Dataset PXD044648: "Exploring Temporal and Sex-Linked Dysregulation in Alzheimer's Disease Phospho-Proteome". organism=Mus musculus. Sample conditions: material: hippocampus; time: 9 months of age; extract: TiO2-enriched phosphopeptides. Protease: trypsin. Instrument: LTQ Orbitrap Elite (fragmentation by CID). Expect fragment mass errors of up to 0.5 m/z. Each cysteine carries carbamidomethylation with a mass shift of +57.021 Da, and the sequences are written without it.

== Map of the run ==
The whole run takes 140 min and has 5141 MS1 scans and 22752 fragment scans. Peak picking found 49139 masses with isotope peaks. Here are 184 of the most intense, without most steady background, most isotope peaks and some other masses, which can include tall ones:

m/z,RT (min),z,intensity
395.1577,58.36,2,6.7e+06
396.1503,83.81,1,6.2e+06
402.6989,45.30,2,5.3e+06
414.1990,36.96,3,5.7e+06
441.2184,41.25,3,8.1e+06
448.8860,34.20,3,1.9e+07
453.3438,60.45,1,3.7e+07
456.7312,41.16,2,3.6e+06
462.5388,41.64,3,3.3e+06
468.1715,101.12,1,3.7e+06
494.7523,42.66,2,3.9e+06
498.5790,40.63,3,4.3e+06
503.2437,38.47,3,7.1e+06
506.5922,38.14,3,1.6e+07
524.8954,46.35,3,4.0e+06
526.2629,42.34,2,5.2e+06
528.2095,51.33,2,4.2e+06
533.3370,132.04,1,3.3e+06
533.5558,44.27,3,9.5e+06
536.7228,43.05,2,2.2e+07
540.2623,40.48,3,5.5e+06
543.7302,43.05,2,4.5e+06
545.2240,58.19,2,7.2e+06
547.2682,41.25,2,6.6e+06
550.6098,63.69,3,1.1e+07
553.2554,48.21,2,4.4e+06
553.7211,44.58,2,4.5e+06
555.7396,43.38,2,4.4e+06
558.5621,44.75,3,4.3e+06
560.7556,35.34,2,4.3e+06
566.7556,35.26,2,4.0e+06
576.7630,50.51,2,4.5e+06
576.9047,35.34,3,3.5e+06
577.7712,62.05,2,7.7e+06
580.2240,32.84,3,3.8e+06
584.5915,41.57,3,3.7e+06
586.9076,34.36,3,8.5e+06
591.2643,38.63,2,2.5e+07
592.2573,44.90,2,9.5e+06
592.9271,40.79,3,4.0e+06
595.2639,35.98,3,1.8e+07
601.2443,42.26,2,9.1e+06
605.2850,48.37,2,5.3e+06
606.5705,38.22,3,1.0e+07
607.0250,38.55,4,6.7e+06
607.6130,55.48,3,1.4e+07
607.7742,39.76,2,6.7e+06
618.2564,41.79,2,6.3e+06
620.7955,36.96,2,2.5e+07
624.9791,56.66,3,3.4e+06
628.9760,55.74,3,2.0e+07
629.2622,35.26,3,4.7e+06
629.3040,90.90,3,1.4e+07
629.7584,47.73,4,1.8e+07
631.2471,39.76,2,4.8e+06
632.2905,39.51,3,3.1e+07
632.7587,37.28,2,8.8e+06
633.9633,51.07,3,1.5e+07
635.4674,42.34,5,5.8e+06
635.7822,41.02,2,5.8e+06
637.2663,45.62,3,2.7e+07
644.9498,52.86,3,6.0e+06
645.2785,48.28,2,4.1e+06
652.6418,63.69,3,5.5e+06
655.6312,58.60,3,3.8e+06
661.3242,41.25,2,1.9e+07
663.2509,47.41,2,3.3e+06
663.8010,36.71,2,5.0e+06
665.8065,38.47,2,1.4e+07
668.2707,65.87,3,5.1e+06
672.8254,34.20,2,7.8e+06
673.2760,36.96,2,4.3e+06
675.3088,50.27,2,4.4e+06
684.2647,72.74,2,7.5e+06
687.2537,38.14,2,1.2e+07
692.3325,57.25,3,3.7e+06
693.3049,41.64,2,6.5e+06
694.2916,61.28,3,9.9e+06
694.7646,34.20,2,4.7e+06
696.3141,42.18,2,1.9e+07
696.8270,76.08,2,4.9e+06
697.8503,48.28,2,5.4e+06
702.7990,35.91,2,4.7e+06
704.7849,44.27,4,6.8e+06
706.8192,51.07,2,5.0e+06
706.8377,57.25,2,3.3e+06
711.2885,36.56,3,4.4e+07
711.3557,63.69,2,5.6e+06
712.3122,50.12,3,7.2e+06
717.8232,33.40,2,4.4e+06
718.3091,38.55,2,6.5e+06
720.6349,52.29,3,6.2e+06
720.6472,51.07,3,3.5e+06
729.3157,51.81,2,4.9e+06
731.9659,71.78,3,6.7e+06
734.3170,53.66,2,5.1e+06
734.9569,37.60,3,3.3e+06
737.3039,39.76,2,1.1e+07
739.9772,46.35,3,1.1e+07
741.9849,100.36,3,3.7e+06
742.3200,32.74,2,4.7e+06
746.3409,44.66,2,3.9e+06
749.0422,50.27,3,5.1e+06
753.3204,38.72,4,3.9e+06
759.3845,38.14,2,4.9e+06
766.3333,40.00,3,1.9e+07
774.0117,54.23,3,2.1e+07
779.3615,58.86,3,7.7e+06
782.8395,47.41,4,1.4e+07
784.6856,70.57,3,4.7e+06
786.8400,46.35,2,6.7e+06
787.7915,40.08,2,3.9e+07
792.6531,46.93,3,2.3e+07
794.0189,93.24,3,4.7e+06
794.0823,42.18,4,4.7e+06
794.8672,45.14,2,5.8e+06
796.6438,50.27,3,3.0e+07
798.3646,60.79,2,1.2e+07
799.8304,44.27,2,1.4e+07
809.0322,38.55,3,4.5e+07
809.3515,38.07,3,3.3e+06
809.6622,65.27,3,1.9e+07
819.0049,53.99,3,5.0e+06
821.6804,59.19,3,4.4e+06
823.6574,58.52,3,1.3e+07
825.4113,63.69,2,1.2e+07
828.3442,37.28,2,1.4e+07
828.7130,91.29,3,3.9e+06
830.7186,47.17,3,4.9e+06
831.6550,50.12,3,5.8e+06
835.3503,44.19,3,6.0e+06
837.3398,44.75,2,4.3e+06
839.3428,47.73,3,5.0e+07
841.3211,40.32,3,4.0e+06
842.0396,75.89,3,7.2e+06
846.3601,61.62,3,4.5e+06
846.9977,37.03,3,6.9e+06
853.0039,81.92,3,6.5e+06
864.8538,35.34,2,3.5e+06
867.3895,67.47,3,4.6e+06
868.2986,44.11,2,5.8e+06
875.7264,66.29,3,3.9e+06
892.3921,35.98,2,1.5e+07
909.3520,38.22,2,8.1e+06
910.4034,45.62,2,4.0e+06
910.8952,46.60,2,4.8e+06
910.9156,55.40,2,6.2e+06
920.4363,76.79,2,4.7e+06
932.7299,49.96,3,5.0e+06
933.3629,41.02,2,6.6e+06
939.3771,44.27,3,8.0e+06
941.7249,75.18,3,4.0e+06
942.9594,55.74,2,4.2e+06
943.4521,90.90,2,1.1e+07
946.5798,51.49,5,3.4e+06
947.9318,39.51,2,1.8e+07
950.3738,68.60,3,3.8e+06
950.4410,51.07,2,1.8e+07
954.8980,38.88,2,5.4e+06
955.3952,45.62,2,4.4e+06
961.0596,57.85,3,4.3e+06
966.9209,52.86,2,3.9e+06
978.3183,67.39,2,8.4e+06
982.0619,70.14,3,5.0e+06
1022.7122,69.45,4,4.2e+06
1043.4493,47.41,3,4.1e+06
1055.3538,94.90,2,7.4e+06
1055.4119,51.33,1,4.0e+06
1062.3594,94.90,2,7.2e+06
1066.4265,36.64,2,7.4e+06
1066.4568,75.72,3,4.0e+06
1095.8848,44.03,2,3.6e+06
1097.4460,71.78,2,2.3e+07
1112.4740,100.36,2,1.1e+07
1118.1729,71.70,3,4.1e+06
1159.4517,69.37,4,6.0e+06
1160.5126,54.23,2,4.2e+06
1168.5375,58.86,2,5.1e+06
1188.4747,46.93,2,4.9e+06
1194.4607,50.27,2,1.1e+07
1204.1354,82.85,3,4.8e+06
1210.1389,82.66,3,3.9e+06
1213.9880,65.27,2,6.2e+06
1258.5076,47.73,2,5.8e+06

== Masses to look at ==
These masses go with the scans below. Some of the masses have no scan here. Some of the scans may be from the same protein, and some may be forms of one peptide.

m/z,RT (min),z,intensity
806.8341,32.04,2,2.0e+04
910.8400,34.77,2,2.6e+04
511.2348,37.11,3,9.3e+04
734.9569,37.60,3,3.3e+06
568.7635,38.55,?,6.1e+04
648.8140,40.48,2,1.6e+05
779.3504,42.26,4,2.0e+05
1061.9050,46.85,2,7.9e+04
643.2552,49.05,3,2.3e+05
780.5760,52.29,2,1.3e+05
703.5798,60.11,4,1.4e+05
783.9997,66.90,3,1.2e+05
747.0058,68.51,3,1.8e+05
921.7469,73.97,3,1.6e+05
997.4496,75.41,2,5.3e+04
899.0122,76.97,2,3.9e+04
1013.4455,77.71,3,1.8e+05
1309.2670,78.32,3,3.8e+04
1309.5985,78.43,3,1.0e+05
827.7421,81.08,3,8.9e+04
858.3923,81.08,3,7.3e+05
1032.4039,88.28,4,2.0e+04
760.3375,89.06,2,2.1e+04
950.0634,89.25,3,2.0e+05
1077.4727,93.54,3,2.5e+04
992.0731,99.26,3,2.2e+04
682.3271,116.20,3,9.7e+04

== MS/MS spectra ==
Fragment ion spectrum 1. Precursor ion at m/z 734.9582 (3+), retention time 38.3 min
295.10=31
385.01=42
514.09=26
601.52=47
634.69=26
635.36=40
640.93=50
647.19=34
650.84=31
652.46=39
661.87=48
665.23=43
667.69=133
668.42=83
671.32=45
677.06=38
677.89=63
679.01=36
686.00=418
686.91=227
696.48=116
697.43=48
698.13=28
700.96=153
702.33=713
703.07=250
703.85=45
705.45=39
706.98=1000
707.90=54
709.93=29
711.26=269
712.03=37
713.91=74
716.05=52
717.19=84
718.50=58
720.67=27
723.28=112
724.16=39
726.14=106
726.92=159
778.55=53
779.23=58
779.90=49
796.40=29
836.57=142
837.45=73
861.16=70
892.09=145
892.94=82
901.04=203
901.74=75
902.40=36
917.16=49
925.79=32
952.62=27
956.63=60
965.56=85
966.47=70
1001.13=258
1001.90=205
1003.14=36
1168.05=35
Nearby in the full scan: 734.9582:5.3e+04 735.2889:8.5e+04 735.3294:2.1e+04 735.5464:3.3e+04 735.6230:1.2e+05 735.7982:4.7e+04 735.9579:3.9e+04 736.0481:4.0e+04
Sequences that fit:
- SDAEEDGVTGSQDEEDS(ph)KPK | tentative
- SDAEEDGVTGS(ph)QDEEDSKPK | doubtful
- SDAEEDGVT(ph)GSQDEEDSKPK | doubtful
Localization is not certain.
Protein: Calnexin (Canx, P35564)
Annotated peaks, taking the likeliest candidate: 700.96 is y12^2; 836.57 is y15^2; 901.04 is y16^2; 965.56 is y17^2; 1001.13 is y18^2; 667.69 is y18^3; 647.19 is b6; 711.26 is b14^2; 892.09 is y16-H2O^2; 702.33 is precursor-H3PO4^3

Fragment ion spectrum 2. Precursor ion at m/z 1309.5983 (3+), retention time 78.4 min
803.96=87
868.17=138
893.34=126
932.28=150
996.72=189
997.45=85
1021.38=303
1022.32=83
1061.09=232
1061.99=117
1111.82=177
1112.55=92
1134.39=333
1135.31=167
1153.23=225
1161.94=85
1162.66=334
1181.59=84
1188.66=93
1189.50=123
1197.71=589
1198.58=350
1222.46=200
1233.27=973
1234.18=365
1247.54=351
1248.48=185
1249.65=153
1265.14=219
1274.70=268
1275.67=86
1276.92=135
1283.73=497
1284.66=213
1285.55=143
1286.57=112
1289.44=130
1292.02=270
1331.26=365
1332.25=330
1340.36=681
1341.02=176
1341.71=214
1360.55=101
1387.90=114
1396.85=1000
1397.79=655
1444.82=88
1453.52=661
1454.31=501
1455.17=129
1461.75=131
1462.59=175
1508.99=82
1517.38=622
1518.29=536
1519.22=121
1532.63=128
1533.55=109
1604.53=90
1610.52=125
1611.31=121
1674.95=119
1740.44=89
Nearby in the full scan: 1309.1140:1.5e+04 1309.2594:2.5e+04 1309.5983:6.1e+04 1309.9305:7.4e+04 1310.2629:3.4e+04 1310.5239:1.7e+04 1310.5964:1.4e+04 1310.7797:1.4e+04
Sequences that fit:
- RAACEQLHQQQQQQQEETTAATLLLQGEEEGEED via the M+1 peak | fairly confident
Protein: Transcriptional activator protein Pur-alpha (Pura, P42669)
Annotated peaks: 893.34 is y8; 1021.38 is y9; 1134.39 is y10; 1247.54 is y11; 1360.55 is y12; 1461.75 is y13; 1532.63 is y14; 1222.46 is b10; 803.96 is b13^2; 868.17 is b14^2; 932.28 is b15^2; 996.72 is b16^2; 1061.09 is b17^2; 1111.82 is b18^2; 1161.94 is b19^2; 1197.71 is b20^2; 1233.27 is b21^2; 1283.73 is b22^2; 1340.36 is b23^2; 1396.85 is b24^2; 1453.52 is b25^2; 1517.38 is b26^2; 1610.52 is b28^2; 1674.95 is b29^2; 1265.14 is b33^3; 1153.23 is b19-H2O^2; 1188.66 is b20-H2O^2; 1274.70 is b22-H2O^2; 1331.26 is b23-H2O^2; 1387.90 is b24-H2O^2; 1022.32 is y9 iso1; 1135.31 is y10 iso1; 1248.48 is y11 iso1; 1533.55 is y14 iso1

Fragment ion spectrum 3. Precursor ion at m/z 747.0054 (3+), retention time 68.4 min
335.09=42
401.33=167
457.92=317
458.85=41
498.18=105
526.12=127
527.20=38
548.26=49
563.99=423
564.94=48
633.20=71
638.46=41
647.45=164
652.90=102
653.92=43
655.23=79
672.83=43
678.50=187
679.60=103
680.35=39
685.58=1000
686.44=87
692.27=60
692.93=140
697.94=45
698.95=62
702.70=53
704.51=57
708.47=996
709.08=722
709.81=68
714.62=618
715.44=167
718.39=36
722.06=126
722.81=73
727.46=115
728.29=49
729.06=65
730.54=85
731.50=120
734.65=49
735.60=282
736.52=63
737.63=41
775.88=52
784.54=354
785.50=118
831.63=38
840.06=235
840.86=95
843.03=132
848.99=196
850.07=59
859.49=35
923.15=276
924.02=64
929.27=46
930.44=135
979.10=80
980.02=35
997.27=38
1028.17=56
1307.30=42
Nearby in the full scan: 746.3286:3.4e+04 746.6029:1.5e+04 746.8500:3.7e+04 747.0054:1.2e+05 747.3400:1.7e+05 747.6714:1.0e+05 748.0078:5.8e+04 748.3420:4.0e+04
Sequences that fit:
- YRT(ph)PEGFYSKEAAVGPACR | doubtful
- YRTPEGFY(ph)SKEAAVGPACR | doubtful
- YRTPEGFYS(ph)KEAAVGPACR | doubtful
Localization is not certain.
Protein: M.musculus H19 mRNA (H19, Q61638), if the peptide is right
Annotated peaks, taking the likeliest candidate: 730.54 is y7; 401.33 is y8^2; 930.44 is y9; 692.93 is y18^3; 727.46 is b5; 784.54 is b6; 714.62 is precursor-H3PO4^3; 728.29 is b5 iso1; 785.50 is b6 iso1

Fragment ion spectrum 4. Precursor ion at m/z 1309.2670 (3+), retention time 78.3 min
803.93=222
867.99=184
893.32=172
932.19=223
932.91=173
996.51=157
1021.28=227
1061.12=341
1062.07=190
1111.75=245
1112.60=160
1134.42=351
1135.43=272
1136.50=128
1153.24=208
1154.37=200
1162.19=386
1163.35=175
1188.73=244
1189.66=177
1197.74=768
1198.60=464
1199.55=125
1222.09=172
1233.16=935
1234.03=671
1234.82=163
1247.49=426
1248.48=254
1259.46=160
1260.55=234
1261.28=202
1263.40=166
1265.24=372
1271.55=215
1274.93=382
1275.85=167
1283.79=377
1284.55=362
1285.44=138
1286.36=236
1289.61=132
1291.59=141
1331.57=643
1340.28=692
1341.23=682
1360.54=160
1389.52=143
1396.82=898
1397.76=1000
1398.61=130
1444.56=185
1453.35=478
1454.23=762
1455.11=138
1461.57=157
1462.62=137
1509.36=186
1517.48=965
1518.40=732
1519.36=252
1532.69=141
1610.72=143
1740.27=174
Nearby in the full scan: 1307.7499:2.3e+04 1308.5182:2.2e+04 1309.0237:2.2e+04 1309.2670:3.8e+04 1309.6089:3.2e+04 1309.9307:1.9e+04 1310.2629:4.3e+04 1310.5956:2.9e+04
Sequences that fit:
- RAACEQLHQQQQQQQEETTAATLLLQGEEEGEED | fairly confident
Protein: Transcriptional activator protein Pur-alpha (Pura, P42669)
Annotated peaks: 893.32 is y8; 1021.28 is y9; 1134.42 is y10; 1247.49 is y11; 1360.54 is y12; 1461.57 is y13; 1532.69 is y14; 803.93 is b13^2; 867.99 is b14^2; 932.19 is b15^2; 996.51 is b16^2; 1061.12 is b17^2; 1111.75 is b18^2; 1162.19 is b19^2; 1197.74 is b20^2; 1233.16 is b21^2; 1283.79 is b22^2; 1340.28 is b23^2; 1396.82 is b24^2; 1453.35 is b25^2; 1517.48 is b26^2; 1610.72 is b28^2; 1222.09 is b32^3; 1265.24 is b33^3; 1153.24 is b19-H2O^2; 1188.73 is b20-H2O^2; 1135.43 is y10 iso1; 1248.48 is y11 iso1; 1462.62 is y13 iso1

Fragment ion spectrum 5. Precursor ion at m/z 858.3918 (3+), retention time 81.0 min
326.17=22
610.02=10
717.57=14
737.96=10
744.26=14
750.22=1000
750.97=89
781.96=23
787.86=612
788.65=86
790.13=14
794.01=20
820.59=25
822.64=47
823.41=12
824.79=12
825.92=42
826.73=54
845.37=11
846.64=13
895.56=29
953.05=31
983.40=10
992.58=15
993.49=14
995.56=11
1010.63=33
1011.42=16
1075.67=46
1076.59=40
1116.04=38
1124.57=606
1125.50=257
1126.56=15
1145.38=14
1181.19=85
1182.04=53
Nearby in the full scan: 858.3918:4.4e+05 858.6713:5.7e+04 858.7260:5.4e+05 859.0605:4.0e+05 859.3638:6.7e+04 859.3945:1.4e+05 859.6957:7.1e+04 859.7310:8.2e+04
Sequences that fit:
- LVLPMDDSEPALNSLDDTRHS(ph)PA | tentative
- LVLPMDDSEPALNS(ph)LDDTRHSPA | doubtful
- LVLPMDDS(ph)EPALNSLDDTRHSPA | doubtful
- LVLPMDDSEPALNSLDDT(ph)RHSPA | doubtful
Localization is not certain.
Protein: Sodium/hydrogen exchanger 6 (Slc9a6, A1L3P4)
Annotated peaks, taking the likeliest candidate: 895.56 is y16^2; 953.05 is y17^2; 1010.63 is y18^2; 1124.57 is y20^2; 750.22 is y20^3; 1181.19 is y21^2; 326.17 is b3; 1075.67 is y20-H3PO4^2; 825.92 is precursor-H3PO4^3

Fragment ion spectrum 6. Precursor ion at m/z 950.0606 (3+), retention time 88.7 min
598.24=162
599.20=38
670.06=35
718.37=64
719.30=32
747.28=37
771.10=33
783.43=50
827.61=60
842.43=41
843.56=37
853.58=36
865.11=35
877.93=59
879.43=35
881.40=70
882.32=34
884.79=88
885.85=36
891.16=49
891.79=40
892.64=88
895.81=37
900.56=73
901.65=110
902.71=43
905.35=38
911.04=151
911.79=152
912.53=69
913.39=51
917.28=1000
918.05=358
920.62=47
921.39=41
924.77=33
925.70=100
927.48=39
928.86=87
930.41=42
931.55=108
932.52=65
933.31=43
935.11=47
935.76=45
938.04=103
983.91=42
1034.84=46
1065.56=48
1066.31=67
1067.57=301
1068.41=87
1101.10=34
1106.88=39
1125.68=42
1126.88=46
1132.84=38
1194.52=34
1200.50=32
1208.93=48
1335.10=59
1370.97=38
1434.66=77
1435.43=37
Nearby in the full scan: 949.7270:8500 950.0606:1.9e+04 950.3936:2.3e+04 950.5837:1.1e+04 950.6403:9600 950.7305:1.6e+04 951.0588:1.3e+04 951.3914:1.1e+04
Sequences that fit:
- S(ph)STLS(ph)PTDFDSLEIQGQYSDINNR via the M+1 peak | doubtful
- SST(ph)LS(ph)PTDFDSLEIQGQYSDINN(deam)R | doubtful
- SST(ph)LS(ph)PTDFDSLEIQGQYSDIN(deam)NR | doubtful
- SS(ph)TLS(ph)PTDFDSLEIQGQYSDINNR via the M+1 peak | doubtful
Protein: Spectrin beta chain (Sptbn2, Q68FG2), if the peptide is right
Annotated peaks, taking the likeliest candidate: 718.37 is y6; 881.40 is y7; 1194.52 is y10; 598.24 is y10^2; 1200.50 is b11-H3PO4; 842.43 is b15-H3PO4^2; 911.04 is b16-H2O^2; 917.28 is precursor-H3PO4^3; 719.30 is y6 iso1; 882.32 is y7 iso1

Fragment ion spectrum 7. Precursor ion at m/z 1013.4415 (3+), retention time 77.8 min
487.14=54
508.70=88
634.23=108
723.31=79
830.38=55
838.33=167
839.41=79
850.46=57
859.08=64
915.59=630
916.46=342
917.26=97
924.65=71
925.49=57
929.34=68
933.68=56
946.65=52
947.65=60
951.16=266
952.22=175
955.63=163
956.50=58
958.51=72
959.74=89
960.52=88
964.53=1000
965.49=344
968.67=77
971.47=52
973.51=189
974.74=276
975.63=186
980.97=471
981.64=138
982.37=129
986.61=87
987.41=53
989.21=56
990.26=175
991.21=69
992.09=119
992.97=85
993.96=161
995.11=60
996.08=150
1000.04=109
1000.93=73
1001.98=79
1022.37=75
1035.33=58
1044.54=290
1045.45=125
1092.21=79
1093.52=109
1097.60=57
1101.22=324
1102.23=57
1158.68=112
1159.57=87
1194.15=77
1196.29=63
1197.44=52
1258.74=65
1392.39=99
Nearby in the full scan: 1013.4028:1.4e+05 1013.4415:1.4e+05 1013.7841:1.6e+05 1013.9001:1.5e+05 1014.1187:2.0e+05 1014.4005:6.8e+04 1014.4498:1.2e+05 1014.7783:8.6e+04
Sequences that fit:
- KSEPSS(ph)PDHGSSAIEQDLAALDAEM(ox)TQK | tentative
- KSEPS(ph)SPDHGSSAIEQDLAALDAEM(ox)TQK | doubtful
- KS(ph)EPSSPDHGSSAIEQDLAALDAEM(ox)TQK | doubtful
- KSEPSSPDHGSS(ph)AIEQDLAALDAEM(ox)TQK | doubtful
Localization is not certain.
Protein: 1-phosphatidylinositol 4,5-bisphosphate phosphodiesterase beta-1 (Plcb1, Q9Z1B3)
Annotated peaks, taking the likeliest candidate: 723.31 is y6; 838.33 is y7; 1022.37 is y9; 1093.52 is y10; 973.51 is b18^2; 1044.54 is b20^2; 1101.22 is b21^2; 1158.68 is b22^2; 1194.15 is b23^2; 1258.74 is b24^2; 634.23 is y5-H2O; 924.65 is b18-H3PO4^2; 964.53 is b18-H2O^2; 1000.04 is b19-H2O^2; 980.97 is precursor-H3PO4^3; 839.41 is y7 iso1

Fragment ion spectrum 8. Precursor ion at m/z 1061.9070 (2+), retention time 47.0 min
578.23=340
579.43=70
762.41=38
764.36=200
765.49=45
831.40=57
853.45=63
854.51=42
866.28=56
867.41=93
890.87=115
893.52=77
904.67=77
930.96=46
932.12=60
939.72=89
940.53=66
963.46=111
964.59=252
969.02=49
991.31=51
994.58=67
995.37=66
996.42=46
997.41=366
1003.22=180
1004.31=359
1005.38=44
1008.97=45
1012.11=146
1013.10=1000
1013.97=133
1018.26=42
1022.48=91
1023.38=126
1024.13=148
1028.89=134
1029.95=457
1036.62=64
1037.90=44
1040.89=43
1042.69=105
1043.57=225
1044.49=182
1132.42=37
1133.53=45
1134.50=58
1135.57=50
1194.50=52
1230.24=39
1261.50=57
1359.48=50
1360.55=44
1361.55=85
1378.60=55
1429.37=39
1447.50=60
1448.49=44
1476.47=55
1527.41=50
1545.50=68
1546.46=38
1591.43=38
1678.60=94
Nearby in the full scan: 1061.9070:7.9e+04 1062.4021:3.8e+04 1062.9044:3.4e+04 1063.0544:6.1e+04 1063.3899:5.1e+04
Sequences that fit:
- MLAESDDS(ph)GDEESVSQTDK | confident
Protein: Oxysterol-binding protein 1 (Osbp, Q3B7Z2)
Annotated peaks: 578.23 is y5; 764.36 is y7; 893.52 is y8; 1022.48 is y9; 1194.50 is y11; 1361.55 is y12; 1476.47 is y13; 1678.60 is y15; 939.72 is y17^2; 762.41 is b7; 1230.24 is b11; 1359.48 is b12; 1545.50 is b14; 1378.60 is y13-H3PO4; 890.87 is y17-H3PO4^2; 831.40 is b8-H3PO4; 1003.22 is b10-H3PO4; 1132.42 is b11-H3PO4; 1261.50 is b12-H3PO4; 1447.50 is b14-H3PO4; 1013.10 is precursor-H3PO4^2; 579.43 is y5 iso1; 765.49 is y7 iso1; 1360.55 is b12 iso1; 1448.49 is b14-H3PO4 iso1; 1546.46 is b14 iso1

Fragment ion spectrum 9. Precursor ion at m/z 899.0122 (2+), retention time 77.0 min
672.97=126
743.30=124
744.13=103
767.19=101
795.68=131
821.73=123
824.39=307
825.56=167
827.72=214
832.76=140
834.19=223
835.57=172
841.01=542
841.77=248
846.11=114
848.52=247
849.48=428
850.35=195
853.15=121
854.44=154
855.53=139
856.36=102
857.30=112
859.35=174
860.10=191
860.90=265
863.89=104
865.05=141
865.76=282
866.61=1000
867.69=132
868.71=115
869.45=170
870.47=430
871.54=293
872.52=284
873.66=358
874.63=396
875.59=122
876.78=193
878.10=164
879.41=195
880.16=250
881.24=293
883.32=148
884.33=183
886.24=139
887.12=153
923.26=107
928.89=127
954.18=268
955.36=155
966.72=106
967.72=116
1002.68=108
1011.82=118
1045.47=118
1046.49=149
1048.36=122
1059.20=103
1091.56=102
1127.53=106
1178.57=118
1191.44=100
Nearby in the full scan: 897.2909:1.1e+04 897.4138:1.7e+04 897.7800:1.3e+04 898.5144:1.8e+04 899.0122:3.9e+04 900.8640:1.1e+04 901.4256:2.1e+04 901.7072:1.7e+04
Sequences that fit: unidentified

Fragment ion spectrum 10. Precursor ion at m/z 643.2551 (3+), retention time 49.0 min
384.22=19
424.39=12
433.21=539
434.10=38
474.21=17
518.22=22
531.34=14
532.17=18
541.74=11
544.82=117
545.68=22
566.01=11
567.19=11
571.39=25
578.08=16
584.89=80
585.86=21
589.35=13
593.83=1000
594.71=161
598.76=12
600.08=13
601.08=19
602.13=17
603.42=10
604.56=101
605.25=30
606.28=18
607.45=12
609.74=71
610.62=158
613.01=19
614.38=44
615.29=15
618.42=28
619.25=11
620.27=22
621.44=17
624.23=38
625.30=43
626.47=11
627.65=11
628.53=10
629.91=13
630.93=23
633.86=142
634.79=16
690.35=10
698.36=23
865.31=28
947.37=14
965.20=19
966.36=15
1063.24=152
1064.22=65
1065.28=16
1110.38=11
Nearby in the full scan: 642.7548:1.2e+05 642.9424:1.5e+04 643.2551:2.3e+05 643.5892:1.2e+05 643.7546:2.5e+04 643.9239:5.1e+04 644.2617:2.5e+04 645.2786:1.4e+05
Sequences that fit:
- TS(ph)SKESS(ph)PVPS(ph)PTLDR | doubtful
- TSS(ph)KESS(ph)PVPS(ph)PTLDR | doubtful
- T(ph)SSKESS(ph)PVPS(ph)PTLDR | doubtful
Localization is not certain.
Protein: Spectrin beta chain, non-erythrocytic 1 (Sptbn1, Q62261), if the peptide is right
Annotated peaks, taking the likeliest candidate: 865.31 is y7; 433.21 is y7^2; 1063.24 is b9; 610.62 is precursor-H3PO4^3; 1064.22 is b9 iso1

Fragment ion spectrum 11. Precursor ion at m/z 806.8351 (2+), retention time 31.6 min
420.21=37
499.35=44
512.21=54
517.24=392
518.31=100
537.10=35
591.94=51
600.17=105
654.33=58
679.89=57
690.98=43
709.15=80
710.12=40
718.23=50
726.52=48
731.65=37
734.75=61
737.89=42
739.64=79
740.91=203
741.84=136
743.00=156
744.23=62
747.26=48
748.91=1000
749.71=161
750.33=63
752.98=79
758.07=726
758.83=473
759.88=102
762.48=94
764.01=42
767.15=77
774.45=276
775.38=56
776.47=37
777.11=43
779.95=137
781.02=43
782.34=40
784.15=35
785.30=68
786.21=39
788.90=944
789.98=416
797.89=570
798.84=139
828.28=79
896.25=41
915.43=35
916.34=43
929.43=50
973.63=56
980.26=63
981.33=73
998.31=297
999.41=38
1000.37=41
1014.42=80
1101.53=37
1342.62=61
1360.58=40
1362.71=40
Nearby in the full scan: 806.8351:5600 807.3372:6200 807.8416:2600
Sequences that fit:
- HDTSASTQST(ph)PASSR | fairly confident
Protein: Spectrin beta chain, non-erythrocytic 1 (Sptbn1, Q62261)
Annotated peaks: 420.21 is y4; 517.24 is y5; 785.30 is y7; 1014.42 is y9; 1101.53 is y10; 1360.58 is y13; 512.21 is b5; 828.28 is b8; 915.43 is b9; 600.17 is y6-H3PO4; 896.25 is y8-NH3; 916.34 is y9-H3PO4; 1342.62 is y13-H2O; 998.31 is b10-H3PO4; 758.07 is precursor-H3PO4^2; 797.89 is precursor-H2O^2; 518.31 is y5 iso1; 786.21 is y7 iso1; 999.41 is b10-H3PO4 iso1

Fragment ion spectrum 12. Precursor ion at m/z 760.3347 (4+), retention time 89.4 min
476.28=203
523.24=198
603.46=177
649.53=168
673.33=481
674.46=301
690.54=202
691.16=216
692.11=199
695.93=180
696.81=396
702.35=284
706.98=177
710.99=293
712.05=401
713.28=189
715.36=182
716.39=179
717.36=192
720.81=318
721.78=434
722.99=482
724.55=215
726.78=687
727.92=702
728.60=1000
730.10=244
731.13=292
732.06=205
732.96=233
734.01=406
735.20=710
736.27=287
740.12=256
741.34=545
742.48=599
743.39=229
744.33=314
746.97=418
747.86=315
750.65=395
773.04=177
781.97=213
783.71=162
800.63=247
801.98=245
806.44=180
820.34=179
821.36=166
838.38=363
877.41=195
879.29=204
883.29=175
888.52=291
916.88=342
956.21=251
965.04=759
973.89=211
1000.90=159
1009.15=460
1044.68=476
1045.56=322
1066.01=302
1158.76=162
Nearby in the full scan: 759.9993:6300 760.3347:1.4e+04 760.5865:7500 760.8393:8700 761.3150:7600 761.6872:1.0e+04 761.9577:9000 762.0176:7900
Sequences that fit:
- KSEPSS(ph)PDHGSSAIEQDLAALDAEM(ox)TQK | tentative
- KSEPS(ph)SPDHGSSAIEQDLAALDAEM(ox)TQK | doubtful
- KS(ph)EPSSPDHGSSAIEQDLAALDAEM(ox)TQK | doubtful
Localization is not certain.
Protein: 1-phosphatidylinositol 4,5-bisphosphate phosphodiesterase beta-1 (Plcb1, Q9Z1B3)
Annotated peaks, taking the likeliest candidate: 523.24 is y4; 838.38 is y7; 476.28 is y8^2; 1066.01 is y20^2; 731.13 is b14^2; 916.88 is b17^2; 973.89 is b18^2; 649.53 is b18^3; 1009.15 is b19^2; 1044.68 is b20^2; 696.81 is b20^3; 1158.76 is b22^2; 820.34 is y7-H2O

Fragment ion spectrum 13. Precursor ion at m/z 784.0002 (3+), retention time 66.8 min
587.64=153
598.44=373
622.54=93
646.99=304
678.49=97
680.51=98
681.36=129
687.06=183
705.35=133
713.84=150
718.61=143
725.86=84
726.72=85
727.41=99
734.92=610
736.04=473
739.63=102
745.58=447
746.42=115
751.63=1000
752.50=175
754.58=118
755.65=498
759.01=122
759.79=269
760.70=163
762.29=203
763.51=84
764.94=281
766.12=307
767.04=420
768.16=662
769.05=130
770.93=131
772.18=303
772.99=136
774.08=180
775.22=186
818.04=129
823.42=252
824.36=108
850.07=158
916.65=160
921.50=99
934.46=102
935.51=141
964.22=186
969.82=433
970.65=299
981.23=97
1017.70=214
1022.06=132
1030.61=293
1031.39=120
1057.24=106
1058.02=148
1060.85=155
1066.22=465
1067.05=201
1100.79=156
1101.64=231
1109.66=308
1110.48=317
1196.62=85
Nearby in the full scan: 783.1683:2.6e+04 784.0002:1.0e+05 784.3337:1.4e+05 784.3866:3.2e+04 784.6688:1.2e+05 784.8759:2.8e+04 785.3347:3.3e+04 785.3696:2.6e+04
Sequences that fit:
- AHNLQDGQLS(ph)DTGDLGEDIASN | leaning
- AHNLQDGQLSDT(ph)GDLGEDIASN | doubtful
Localization is not certain.
Protein: Kinesin-like protein KIF21A (Kif21a, Q9QXL2)
Annotated peaks, taking the likeliest candidate: 705.35 is y7; 767.04 is b14^2; 823.42 is b15^2; 916.65 is b17^2; 1030.61 is b19^2; 1066.22 is b20^2; 1109.66 is b21^2; 751.63 is precursor-H3PO4^3

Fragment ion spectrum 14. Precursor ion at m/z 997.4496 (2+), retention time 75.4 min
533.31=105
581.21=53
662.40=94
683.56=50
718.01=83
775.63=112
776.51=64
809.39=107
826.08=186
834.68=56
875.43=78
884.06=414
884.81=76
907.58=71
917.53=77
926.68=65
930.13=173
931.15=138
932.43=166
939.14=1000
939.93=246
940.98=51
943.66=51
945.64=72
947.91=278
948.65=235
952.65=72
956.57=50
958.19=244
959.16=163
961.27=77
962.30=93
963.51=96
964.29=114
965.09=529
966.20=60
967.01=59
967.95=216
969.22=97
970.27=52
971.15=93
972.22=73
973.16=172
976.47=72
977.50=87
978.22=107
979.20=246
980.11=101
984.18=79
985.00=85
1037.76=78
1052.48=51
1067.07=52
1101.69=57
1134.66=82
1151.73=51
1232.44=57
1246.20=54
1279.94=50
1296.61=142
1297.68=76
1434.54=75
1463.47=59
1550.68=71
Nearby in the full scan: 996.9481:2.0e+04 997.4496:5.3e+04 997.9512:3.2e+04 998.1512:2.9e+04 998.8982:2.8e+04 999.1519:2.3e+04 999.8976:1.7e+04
Sequences that fit:
- LISESS(ph)PM(ox)NEFETLTAK via the M+1 peak | fairly confident
- LISES(ph)SPM(ox)NEFETLTAK via the M+1 peak | doubtful
Localization is not certain.
Protein: Kinesin-like protein KIF21A (Kif21a, Q9QXL2)
Annotated peaks, taking the likeliest candidate: 533.31 is y5; 662.40 is y6; 809.39 is y7; 1052.48 is y9; 1296.61 is y11; 1550.68 is y13; 884.06 is y15^2; 683.56 is y12-H3PO4^2; 947.91 is precursor-H3PO4^2; 1297.68 is y11 iso1

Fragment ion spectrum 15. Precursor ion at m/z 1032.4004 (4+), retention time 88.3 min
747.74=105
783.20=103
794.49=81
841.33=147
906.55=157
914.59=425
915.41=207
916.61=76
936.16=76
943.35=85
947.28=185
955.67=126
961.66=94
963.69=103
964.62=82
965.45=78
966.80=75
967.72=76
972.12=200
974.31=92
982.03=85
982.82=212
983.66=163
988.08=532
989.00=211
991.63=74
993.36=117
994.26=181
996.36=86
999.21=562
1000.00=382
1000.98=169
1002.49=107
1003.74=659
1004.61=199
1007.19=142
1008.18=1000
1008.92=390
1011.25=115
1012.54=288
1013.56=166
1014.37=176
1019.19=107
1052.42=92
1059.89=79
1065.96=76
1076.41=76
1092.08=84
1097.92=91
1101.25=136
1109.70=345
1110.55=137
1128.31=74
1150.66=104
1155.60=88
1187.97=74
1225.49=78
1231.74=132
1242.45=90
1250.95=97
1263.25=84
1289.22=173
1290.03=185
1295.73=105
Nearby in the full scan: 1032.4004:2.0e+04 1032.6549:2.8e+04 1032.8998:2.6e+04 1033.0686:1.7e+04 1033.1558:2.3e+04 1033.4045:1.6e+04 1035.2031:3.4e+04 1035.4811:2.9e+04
Sequences that fit:
- DQCCSGKGDMS(ph)DEDDENEFFDAPEIITM(ox)PENLGHK | leaning
- DQCCS(ph)GKGDMSDEDDENEFFDAPEIITM(ox)PENLGHK | doubtful
Localization is not certain.
Protein: Oxysterol-binding protein 1 (Osbp, Q3B7Z2)
Annotated peaks, taking the likeliest candidate: 794.49 is y7; 1155.60 is y10; 914.59 is y16^2; 988.08 is y17^2; 1052.42 is y18^2; 1109.70 is y19^2; 1231.74 is y21^2; 1012.54 is b17^2; 1150.66 is b19^2; 906.55 is b16-H3PO4^2; 1008.18 is precursor-H3PO4^4

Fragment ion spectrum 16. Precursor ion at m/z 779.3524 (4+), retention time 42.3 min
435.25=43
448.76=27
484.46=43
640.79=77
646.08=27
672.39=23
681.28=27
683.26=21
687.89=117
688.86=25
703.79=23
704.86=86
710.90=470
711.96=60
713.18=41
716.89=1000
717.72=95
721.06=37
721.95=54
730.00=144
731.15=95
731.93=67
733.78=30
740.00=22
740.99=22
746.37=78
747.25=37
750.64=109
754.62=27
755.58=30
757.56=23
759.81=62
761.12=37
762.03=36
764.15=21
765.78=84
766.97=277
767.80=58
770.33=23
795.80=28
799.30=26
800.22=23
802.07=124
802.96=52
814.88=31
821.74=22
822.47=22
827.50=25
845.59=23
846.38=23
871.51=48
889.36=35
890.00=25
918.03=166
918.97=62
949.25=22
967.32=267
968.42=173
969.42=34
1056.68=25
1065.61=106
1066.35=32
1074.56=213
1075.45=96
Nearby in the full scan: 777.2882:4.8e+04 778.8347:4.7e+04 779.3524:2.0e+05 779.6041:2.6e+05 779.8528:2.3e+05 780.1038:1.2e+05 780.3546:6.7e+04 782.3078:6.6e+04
Sequences that fit:
- KLSSSES(ph)PAPDTGSSAASGEADTSRPGTQQK | tentative
- KLS(ph)SSESPAPDTGSSAASGEADTSRPGTQQK | doubtful
- KLSS(ph)SESPAPDTGSSAASGEADTSRPGTQQK | doubtful
- KLSSS(ph)ESPAPDTGSSAASGEADTSRPGTQQK | doubtful
Localization is not certain.
Protein: Kinesin-like protein KIF21A (Kif21a, Q9QXL2)
Annotated peaks, taking the likeliest candidate: 687.89 is y13^2; 766.97 is y15^2; 918.03 is y19^2; 1074.56 is y22^2; 716.89 is y22^3; 799.30 is b7; 967.32 is b9; 1065.61 is y22-H2O^2; 710.90 is y22-H2O^3; 435.25 is b9-H3PO4^2

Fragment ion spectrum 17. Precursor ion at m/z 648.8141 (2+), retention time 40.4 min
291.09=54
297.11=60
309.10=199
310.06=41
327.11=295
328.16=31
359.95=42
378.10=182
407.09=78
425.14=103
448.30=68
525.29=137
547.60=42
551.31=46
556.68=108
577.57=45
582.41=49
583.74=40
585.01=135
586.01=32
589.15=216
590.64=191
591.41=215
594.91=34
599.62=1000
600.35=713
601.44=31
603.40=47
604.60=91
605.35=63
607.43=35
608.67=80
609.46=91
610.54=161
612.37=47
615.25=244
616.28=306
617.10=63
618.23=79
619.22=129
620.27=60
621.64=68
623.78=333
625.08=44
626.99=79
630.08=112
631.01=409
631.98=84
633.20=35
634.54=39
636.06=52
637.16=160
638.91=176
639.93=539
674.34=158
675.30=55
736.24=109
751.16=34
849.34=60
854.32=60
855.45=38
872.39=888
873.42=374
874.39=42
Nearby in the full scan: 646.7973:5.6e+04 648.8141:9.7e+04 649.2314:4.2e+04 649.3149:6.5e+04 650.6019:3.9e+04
Sequences that fit:
- RST(ph)PTPELTSK | tentative
- RS(ph)TPTPELTSK | doubtful
Localization is not certain.
Protein: SH3-containing GRB2-like protein 3-interacting protein 1 (Sgip1, Q8VD37)
Annotated peaks, taking the likeliest candidate: 448.30 is y4; 674.34 is y6; 872.39 is y8; 425.14 is b3; 849.34 is b7; 327.11 is b3-H3PO4; 407.09 is b3-H2O; 525.29 is b5-H3PO4; 599.62 is precursor-H3PO4^2; 639.93 is precursor-H2O^2; 675.30 is y6 iso1; 873.42 is y8 iso1

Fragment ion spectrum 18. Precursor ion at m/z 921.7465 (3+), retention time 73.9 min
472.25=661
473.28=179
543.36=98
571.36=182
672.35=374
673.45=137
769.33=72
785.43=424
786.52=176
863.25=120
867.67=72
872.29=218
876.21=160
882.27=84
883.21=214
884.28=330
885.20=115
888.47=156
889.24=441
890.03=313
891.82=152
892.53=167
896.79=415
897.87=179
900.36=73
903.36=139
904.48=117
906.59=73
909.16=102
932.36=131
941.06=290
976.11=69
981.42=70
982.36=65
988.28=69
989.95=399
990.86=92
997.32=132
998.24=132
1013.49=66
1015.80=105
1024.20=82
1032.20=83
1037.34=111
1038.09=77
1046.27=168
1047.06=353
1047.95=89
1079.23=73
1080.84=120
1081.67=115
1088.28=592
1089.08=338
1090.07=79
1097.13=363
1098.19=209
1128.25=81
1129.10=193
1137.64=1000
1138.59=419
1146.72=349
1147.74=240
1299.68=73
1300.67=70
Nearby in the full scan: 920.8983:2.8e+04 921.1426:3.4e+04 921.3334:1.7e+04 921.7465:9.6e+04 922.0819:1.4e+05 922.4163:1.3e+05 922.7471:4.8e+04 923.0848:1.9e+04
Sequences that fit:
- AEALSSLHGDDQDS(ph)EDEVLTVPEVK | tentative
- AEALS(ph)SLHGDDQDSEDEVLTVPEVK | doubtful
- AEALSS(ph)LHGDDQDSEDEVLTVPEVK | doubtful
Localization is not certain.
Protein: Cation-independent mannose-6-phosphate receptor (Igf2r, Q07113)
Annotated peaks, taking the likeliest candidate: 571.36 is y5; 785.43 is y7; 1013.49 is y9; 981.42 is b10; 989.95 is b18^2; 1097.13 is b20^2; 900.36 is y16-H3PO4^2; 769.33 is b15-H3PO4^2; 472.25 is y4 or b5; 672.35 is y6 or b7; 891.82 is y15^2 or b17-H3PO4^2; 941.06 is b18-H3PO4^2 or y16-NH3^2; 1046.27 is b19^2 or y18^2; 1137.64 is b21-H2O^2 or y20-H2O^2; 1146.72 is y20^2 or b21^2; 889.24 is precursor-H3PO4^3; 786.52 is y7 iso1

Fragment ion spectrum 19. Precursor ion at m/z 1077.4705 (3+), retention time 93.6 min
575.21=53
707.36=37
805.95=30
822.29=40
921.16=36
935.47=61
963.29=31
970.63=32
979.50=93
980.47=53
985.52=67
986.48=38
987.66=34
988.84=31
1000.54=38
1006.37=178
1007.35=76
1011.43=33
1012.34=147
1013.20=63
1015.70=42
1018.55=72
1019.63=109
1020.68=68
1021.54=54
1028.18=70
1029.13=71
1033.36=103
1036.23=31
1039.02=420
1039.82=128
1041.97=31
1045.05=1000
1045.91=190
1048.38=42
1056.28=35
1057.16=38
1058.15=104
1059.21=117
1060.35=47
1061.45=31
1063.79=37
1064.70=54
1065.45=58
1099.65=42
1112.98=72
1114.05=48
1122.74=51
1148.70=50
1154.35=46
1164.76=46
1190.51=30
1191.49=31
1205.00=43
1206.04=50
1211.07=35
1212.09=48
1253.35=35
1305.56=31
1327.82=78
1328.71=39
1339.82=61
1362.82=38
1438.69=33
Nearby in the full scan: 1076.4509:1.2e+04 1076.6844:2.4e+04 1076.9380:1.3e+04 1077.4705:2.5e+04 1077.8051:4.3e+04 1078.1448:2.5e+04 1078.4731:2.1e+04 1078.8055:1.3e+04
Sequences that fit:
- KKS(ph)EPSS(ph)PDHGSSAIEQDLAALDAEMTQK | doubtful
- KKSEPS(ph)S(ph)PDHGSSAIEQDLAALDAEMTQK | doubtful
- KKSEPSS(ph)PDHGS(ph)SAIEQDLAALDAEMTQK | doubtful
- KKS(ph)EPS(ph)SPDHGSSAIEQDLAALDAEMTQK | doubtful
Localization is not certain.
Protein: 1-phosphatidylinositol 4,5-bisphosphate phosphodiesterase beta-1 (Plcb1, Q9Z1B3), if the peptide is right
Annotated peaks, taking the likeliest candidate: 707.36 is y6; 822.29 is y7; 935.47 is y8; 1006.37 is y9; 1190.51 is y11; 1305.56 is y12; 1058.15 is y20^2; 1339.82 is y25^2; 1112.98 is b20^2; 1205.00 is b22^2; 1438.69 is y27-H3PO4^2; 1018.55 is b9-H3PO4; 1099.65 is b21-H3PO4^2; 1012.34 is b18-NH3^2 or b18-H2O^2; 1045.05 is precursor-H3PO4^3; 1007.35 is y9 iso1

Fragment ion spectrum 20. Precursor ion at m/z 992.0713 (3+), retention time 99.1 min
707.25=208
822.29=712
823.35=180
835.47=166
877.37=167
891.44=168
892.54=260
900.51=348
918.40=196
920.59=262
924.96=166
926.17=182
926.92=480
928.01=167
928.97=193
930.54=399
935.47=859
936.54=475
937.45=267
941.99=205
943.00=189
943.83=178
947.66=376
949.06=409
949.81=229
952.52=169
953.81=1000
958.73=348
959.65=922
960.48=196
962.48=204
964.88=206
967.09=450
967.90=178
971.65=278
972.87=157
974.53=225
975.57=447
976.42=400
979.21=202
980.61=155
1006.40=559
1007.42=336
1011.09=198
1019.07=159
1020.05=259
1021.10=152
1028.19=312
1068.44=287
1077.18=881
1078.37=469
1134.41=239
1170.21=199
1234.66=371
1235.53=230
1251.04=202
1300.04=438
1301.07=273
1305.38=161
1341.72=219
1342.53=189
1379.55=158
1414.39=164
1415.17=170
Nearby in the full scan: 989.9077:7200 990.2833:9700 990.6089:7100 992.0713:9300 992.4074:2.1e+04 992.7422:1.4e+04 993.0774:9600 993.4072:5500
Sequences that fit:
- SEPSS(ph)PDHGSS(ph)AIEQDLAALDAEMTQK | doubtful
- SEPSS(ph)PDHGS(ph)SAIEQDLAALDAEMTQK | doubtful
- SEPS(ph)S(ph)PDHGSSAIEQDLAALDAEMTQK | doubtful
- SEPS(ph)SPDHGSS(ph)AIEQDLAALDAEMTQK | doubtful
Localization is not certain.
Protein: 1-phosphatidylinositol 4,5-bisphosphate phosphodiesterase beta-1 (Plcb1, Q9Z1B3), if the peptide is right
Annotated peaks, taking the likeliest candidate: 707.25 is y6; 822.29 is y7; 935.47 is y8; 1006.40 is y9; 1305.38 is y12; 1379.55 is y25^2; 835.47 is b15^2; 1134.41 is b21^2; 1170.21 is b22^2; 1234.66 is b23^2; 1300.04 is b24^2; 1414.39 is b26^2; 918.40 is y8-NH3; 980.61 is y19-H3PO4^2; 900.51 is b17-H3PO4^2; 971.65 is b19-H3PO4^2; 1028.19 is b20-H3PO4^2; 1251.04 is b24-H3PO4^2; 1077.18 is b20^2 or y10; 959.65 is precursor-H3PO4^3; 823.35 is y7 iso1; 936.54 is y8 iso1; 1007.42 is y9 iso1

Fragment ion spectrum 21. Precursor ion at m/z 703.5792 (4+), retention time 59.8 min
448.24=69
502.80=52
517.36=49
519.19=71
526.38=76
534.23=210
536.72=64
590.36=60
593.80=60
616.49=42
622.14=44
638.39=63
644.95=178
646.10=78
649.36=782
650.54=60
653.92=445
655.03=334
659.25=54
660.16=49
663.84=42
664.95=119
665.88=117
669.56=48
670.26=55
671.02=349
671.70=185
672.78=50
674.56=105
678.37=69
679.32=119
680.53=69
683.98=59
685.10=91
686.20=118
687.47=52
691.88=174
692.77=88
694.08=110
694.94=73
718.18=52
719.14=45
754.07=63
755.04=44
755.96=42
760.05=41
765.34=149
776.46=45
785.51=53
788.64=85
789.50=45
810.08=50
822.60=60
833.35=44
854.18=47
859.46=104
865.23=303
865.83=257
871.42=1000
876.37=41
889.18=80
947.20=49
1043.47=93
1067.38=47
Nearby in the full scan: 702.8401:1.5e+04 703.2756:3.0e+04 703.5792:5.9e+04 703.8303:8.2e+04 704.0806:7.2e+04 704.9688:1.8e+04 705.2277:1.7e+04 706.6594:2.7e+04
Sequences that fit:
- TVPAT(ph)PPRTGS(ph)PLTVATGNDQAATEAK | doubtful
- T(ph)VPATPPRTGS(ph)PLTVATGNDQAATEAK | doubtful
- T(ph)VPAT(ph)PPRTGSPLTVATGNDQAATEAK | doubtful
- TVPATPPRTGS(ph)PLT(ph)VATGNDQAATEAK | doubtful
Localization is not certain.
Protein: SH3-containing GRB2-like protein 3-interacting protein 1 (Sgip1, Q8VD37), if the peptide is right
Annotated peaks, taking the likeliest candidate: 448.24 is y4; 519.19 is y5; 590.36 is y6; 833.35 is y8; 638.39 is y13^2; 871.42 is y25^3; 669.56 is b13-H3PO4^2; 679.32 is precursor-H3PO4^4

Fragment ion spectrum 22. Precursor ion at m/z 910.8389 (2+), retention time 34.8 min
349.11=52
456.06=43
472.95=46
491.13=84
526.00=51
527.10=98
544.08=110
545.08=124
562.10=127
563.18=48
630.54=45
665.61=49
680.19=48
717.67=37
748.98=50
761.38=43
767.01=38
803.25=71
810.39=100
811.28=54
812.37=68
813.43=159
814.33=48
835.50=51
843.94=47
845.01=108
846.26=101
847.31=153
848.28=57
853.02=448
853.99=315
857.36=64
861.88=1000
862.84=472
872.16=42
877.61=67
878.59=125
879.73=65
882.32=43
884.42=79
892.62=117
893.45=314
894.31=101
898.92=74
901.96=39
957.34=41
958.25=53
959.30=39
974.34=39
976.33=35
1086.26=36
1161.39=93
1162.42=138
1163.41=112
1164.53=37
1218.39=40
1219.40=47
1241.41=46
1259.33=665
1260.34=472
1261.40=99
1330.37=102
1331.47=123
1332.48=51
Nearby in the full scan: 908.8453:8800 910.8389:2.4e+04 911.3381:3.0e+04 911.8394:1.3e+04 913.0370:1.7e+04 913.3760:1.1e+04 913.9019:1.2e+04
Sequences that fit:
- SNSSDAPGEES(ph)SSETEK | tentative
- SNSSDAPGEESSS(ph)ETEK | doubtful
- SNSSDAPGEESS(ph)SETEK | doubtful
- SNSSDAPGEESSSET(ph)EK | doubtful
Localization is not certain.
Protein: Nucleolar RNA helicase 2 (Ddx21, Q9JIK5)
Annotated peaks, taking the likeliest candidate: 680.19 is y6; 847.31 is y7; 976.33 is y8; 1162.42 is y10; 1259.33 is y11; 1330.37 is y12; 665.61 is y12^2; 810.39 is y15^2; 491.13 is b5; 562.10 is b6; 845.01 is b9; 974.34 is b10; 958.25 is y8-H2O; 1161.39 is y11-H3PO4; 1241.41 is y11-H2O; 717.67 is y14-H3PO4^2; 761.38 is y15-H3PO4^2; 472.95 is b5-H2O; 544.08 is b6-H2O; 545.08 is b6-NH3; 957.34 is b10-NH3; 861.88 is precursor-H3PO4^2; 563.18 is b6 iso1; 848.28 is y7 iso1; 1163.41 is y10 iso1; 1260.34 is y11 iso1

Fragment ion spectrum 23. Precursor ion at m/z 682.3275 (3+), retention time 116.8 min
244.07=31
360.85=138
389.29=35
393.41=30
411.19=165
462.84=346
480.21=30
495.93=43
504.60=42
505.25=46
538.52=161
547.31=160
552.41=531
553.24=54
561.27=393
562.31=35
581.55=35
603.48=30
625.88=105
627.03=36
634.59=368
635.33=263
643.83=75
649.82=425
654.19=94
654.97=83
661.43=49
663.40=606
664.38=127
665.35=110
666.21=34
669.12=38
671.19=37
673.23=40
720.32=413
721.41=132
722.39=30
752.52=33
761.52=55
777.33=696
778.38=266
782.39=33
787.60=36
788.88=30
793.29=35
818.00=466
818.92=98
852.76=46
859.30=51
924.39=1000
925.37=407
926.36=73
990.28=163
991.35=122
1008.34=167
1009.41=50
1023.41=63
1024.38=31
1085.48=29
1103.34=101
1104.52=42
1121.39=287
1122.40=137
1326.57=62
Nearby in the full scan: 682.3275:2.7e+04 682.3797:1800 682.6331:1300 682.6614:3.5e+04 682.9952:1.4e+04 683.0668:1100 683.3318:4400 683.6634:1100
Sequences that fit:
- LPS(ph)ISDLDSIFGPVLS(ph)PK | tentative
- LPSIS(ph)DLDSIFGPVLS(ph)PK | tentative
Localization is not certain.
Protein: SH3-containing GRB2-like protein 3-interacting protein 1 (Sgip1, Q8VD37)
Annotated peaks, taking the likeliest candidate: 244.07 is y2; 411.19 is y3; 720.32 is y6; 360.85 is y6^2; 777.33 is y7; 389.29 is y7^2; 924.39 is y8; 462.84 is y8^2; 1008.34 is b9; 504.60 is b9^2; 1121.39 is b10; 561.27 is b10^2; 634.59 is b11^2; 663.40 is b12^2; 761.52 is b14^2; 818.00 is b15^2; 480.21 is b5-H3PO4; 990.28 is b9-H2O; 1023.41 is b10-H3PO4; 552.41 is b10-H2O^2; 625.88 is b11-H2O^2; 654.19 is b12-H2O^2; 649.82 is precursor-H3PO4^3; 721.41 is y6 iso1; 778.38 is y7 iso1; 925.37 is y8 iso1; 991.35 is b9-H2O iso1; 1009.41 is b9 iso1; 1024.38 is b10-H3PO4 iso1; 1122.40 is b10 iso1

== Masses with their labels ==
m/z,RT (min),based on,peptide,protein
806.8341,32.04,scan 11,HDTSASTQST(ph)PASSR,Sptbn1
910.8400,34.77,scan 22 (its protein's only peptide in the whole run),SNSSDAPGEES(ph)SSETEK (site uncertain),Ddx21 (rests on one peptide)
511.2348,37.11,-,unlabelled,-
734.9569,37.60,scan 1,SDAEEDGVTGSQDEEDS(ph)KPK (site uncertain),Canx
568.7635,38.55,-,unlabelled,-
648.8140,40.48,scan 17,RST(ph)PTPELTSK (site uncertain),Sgip1
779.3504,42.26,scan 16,KLSSSES(ph)PAPDTGSSAASGEADTSRPGTQQK (site uncertain),Kif21a
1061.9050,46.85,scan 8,MLAESDDS(ph)GDEESVSQTDK,Osbp
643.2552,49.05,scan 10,TS(ph)SKESS(ph)PVPS(ph)PTLDR (only a guess),"Sptbn1, if the peptide is right"
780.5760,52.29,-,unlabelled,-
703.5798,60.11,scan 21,TVPAT(ph)PPRTGS(ph)PLTVATGNDQAATEAK (only a guess),"Sgip1, if the peptide is right"
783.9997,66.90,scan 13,AHNLQDGQLS(ph)DTGDLGEDIASN (site uncertain),Kif21a
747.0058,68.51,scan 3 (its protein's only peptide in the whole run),YRT(ph)PEGFYSKEAAVGPACR (only a guess),"H19, if the peptide is right (rests on one peptide)"
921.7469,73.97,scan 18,AEALSSLHGDDQDS(ph)EDEVLTVPEVK (site uncertain),Igf2r
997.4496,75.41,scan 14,LISESS(ph)PM(ox)NEFETLTAK via the M+1 peak (site uncertain),Kif21a
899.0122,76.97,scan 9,unlabelled,-
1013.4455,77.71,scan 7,KSEPSS(ph)PDHGSSAIEQDLAALDAEM(ox)TQK (site uncertain),Plcb1
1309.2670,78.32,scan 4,RAACEQLHQQQQQQQEETTAATLLLQGEEEGEED,Pura
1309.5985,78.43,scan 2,RAACEQLHQQQQQQQEETTAATLLLQGEEEGEED via the M+1 peak,Pura
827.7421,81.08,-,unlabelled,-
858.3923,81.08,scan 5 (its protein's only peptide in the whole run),LVLPMDDSEPALNSLDDTRHS(ph)PA (site uncertain),Slc9a6 (rests on one peptide)
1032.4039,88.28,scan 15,DQCCSGKGDMS(ph)DEDDENEFFDAPEIITM(ox)PENLGHK (site uncertain),Osbp
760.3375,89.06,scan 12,KSEPSS(ph)PDHGSSAIEQDLAALDAEM(ox)TQK (site uncertain),Plcb1
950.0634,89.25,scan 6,S(ph)STLS(ph)PTDFDSLEIQGQYSDINNR via the M+1 peak (only a guess),"Sptbn2, if the peptide is right"
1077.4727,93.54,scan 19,KKS(ph)EPSS(ph)PDHGSSAIEQDLAALDAEMTQK (only a guess),"Plcb1, if the peptide is right"
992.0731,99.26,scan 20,SEPSS(ph)PDHGSS(ph)AIEQDLAALDAEMTQK (only a guess),"Plcb1, if the peptide is right"
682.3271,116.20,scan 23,LPS(ph)ISDLDSIFGPVLS(ph)PK (site uncertain),Sgip1

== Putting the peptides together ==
- Scans 8 and 15: 2 peptides of Oxysterol-binding protein 1 (Osbp, Q3B7Z2). These scans cover residues 184-202 and 339-373 of its 805 residues.
- Scans 13, 14 and 16: 3 peptides of Kinesin-like protein KIF21A (Kif21a, Q9QXL2). These scans cover residues 253-269, 853-883 and 1651-1672 of its 1672 residues.
- Scans 17 and 23: 2 peptides of SH3-containing GRB2-like protein 3-interacting protein 1 (Sgip1, Q8VD37). These scans cover residues 178-188 and 285-302 of its 806 residues. Scan 21 may belong here too.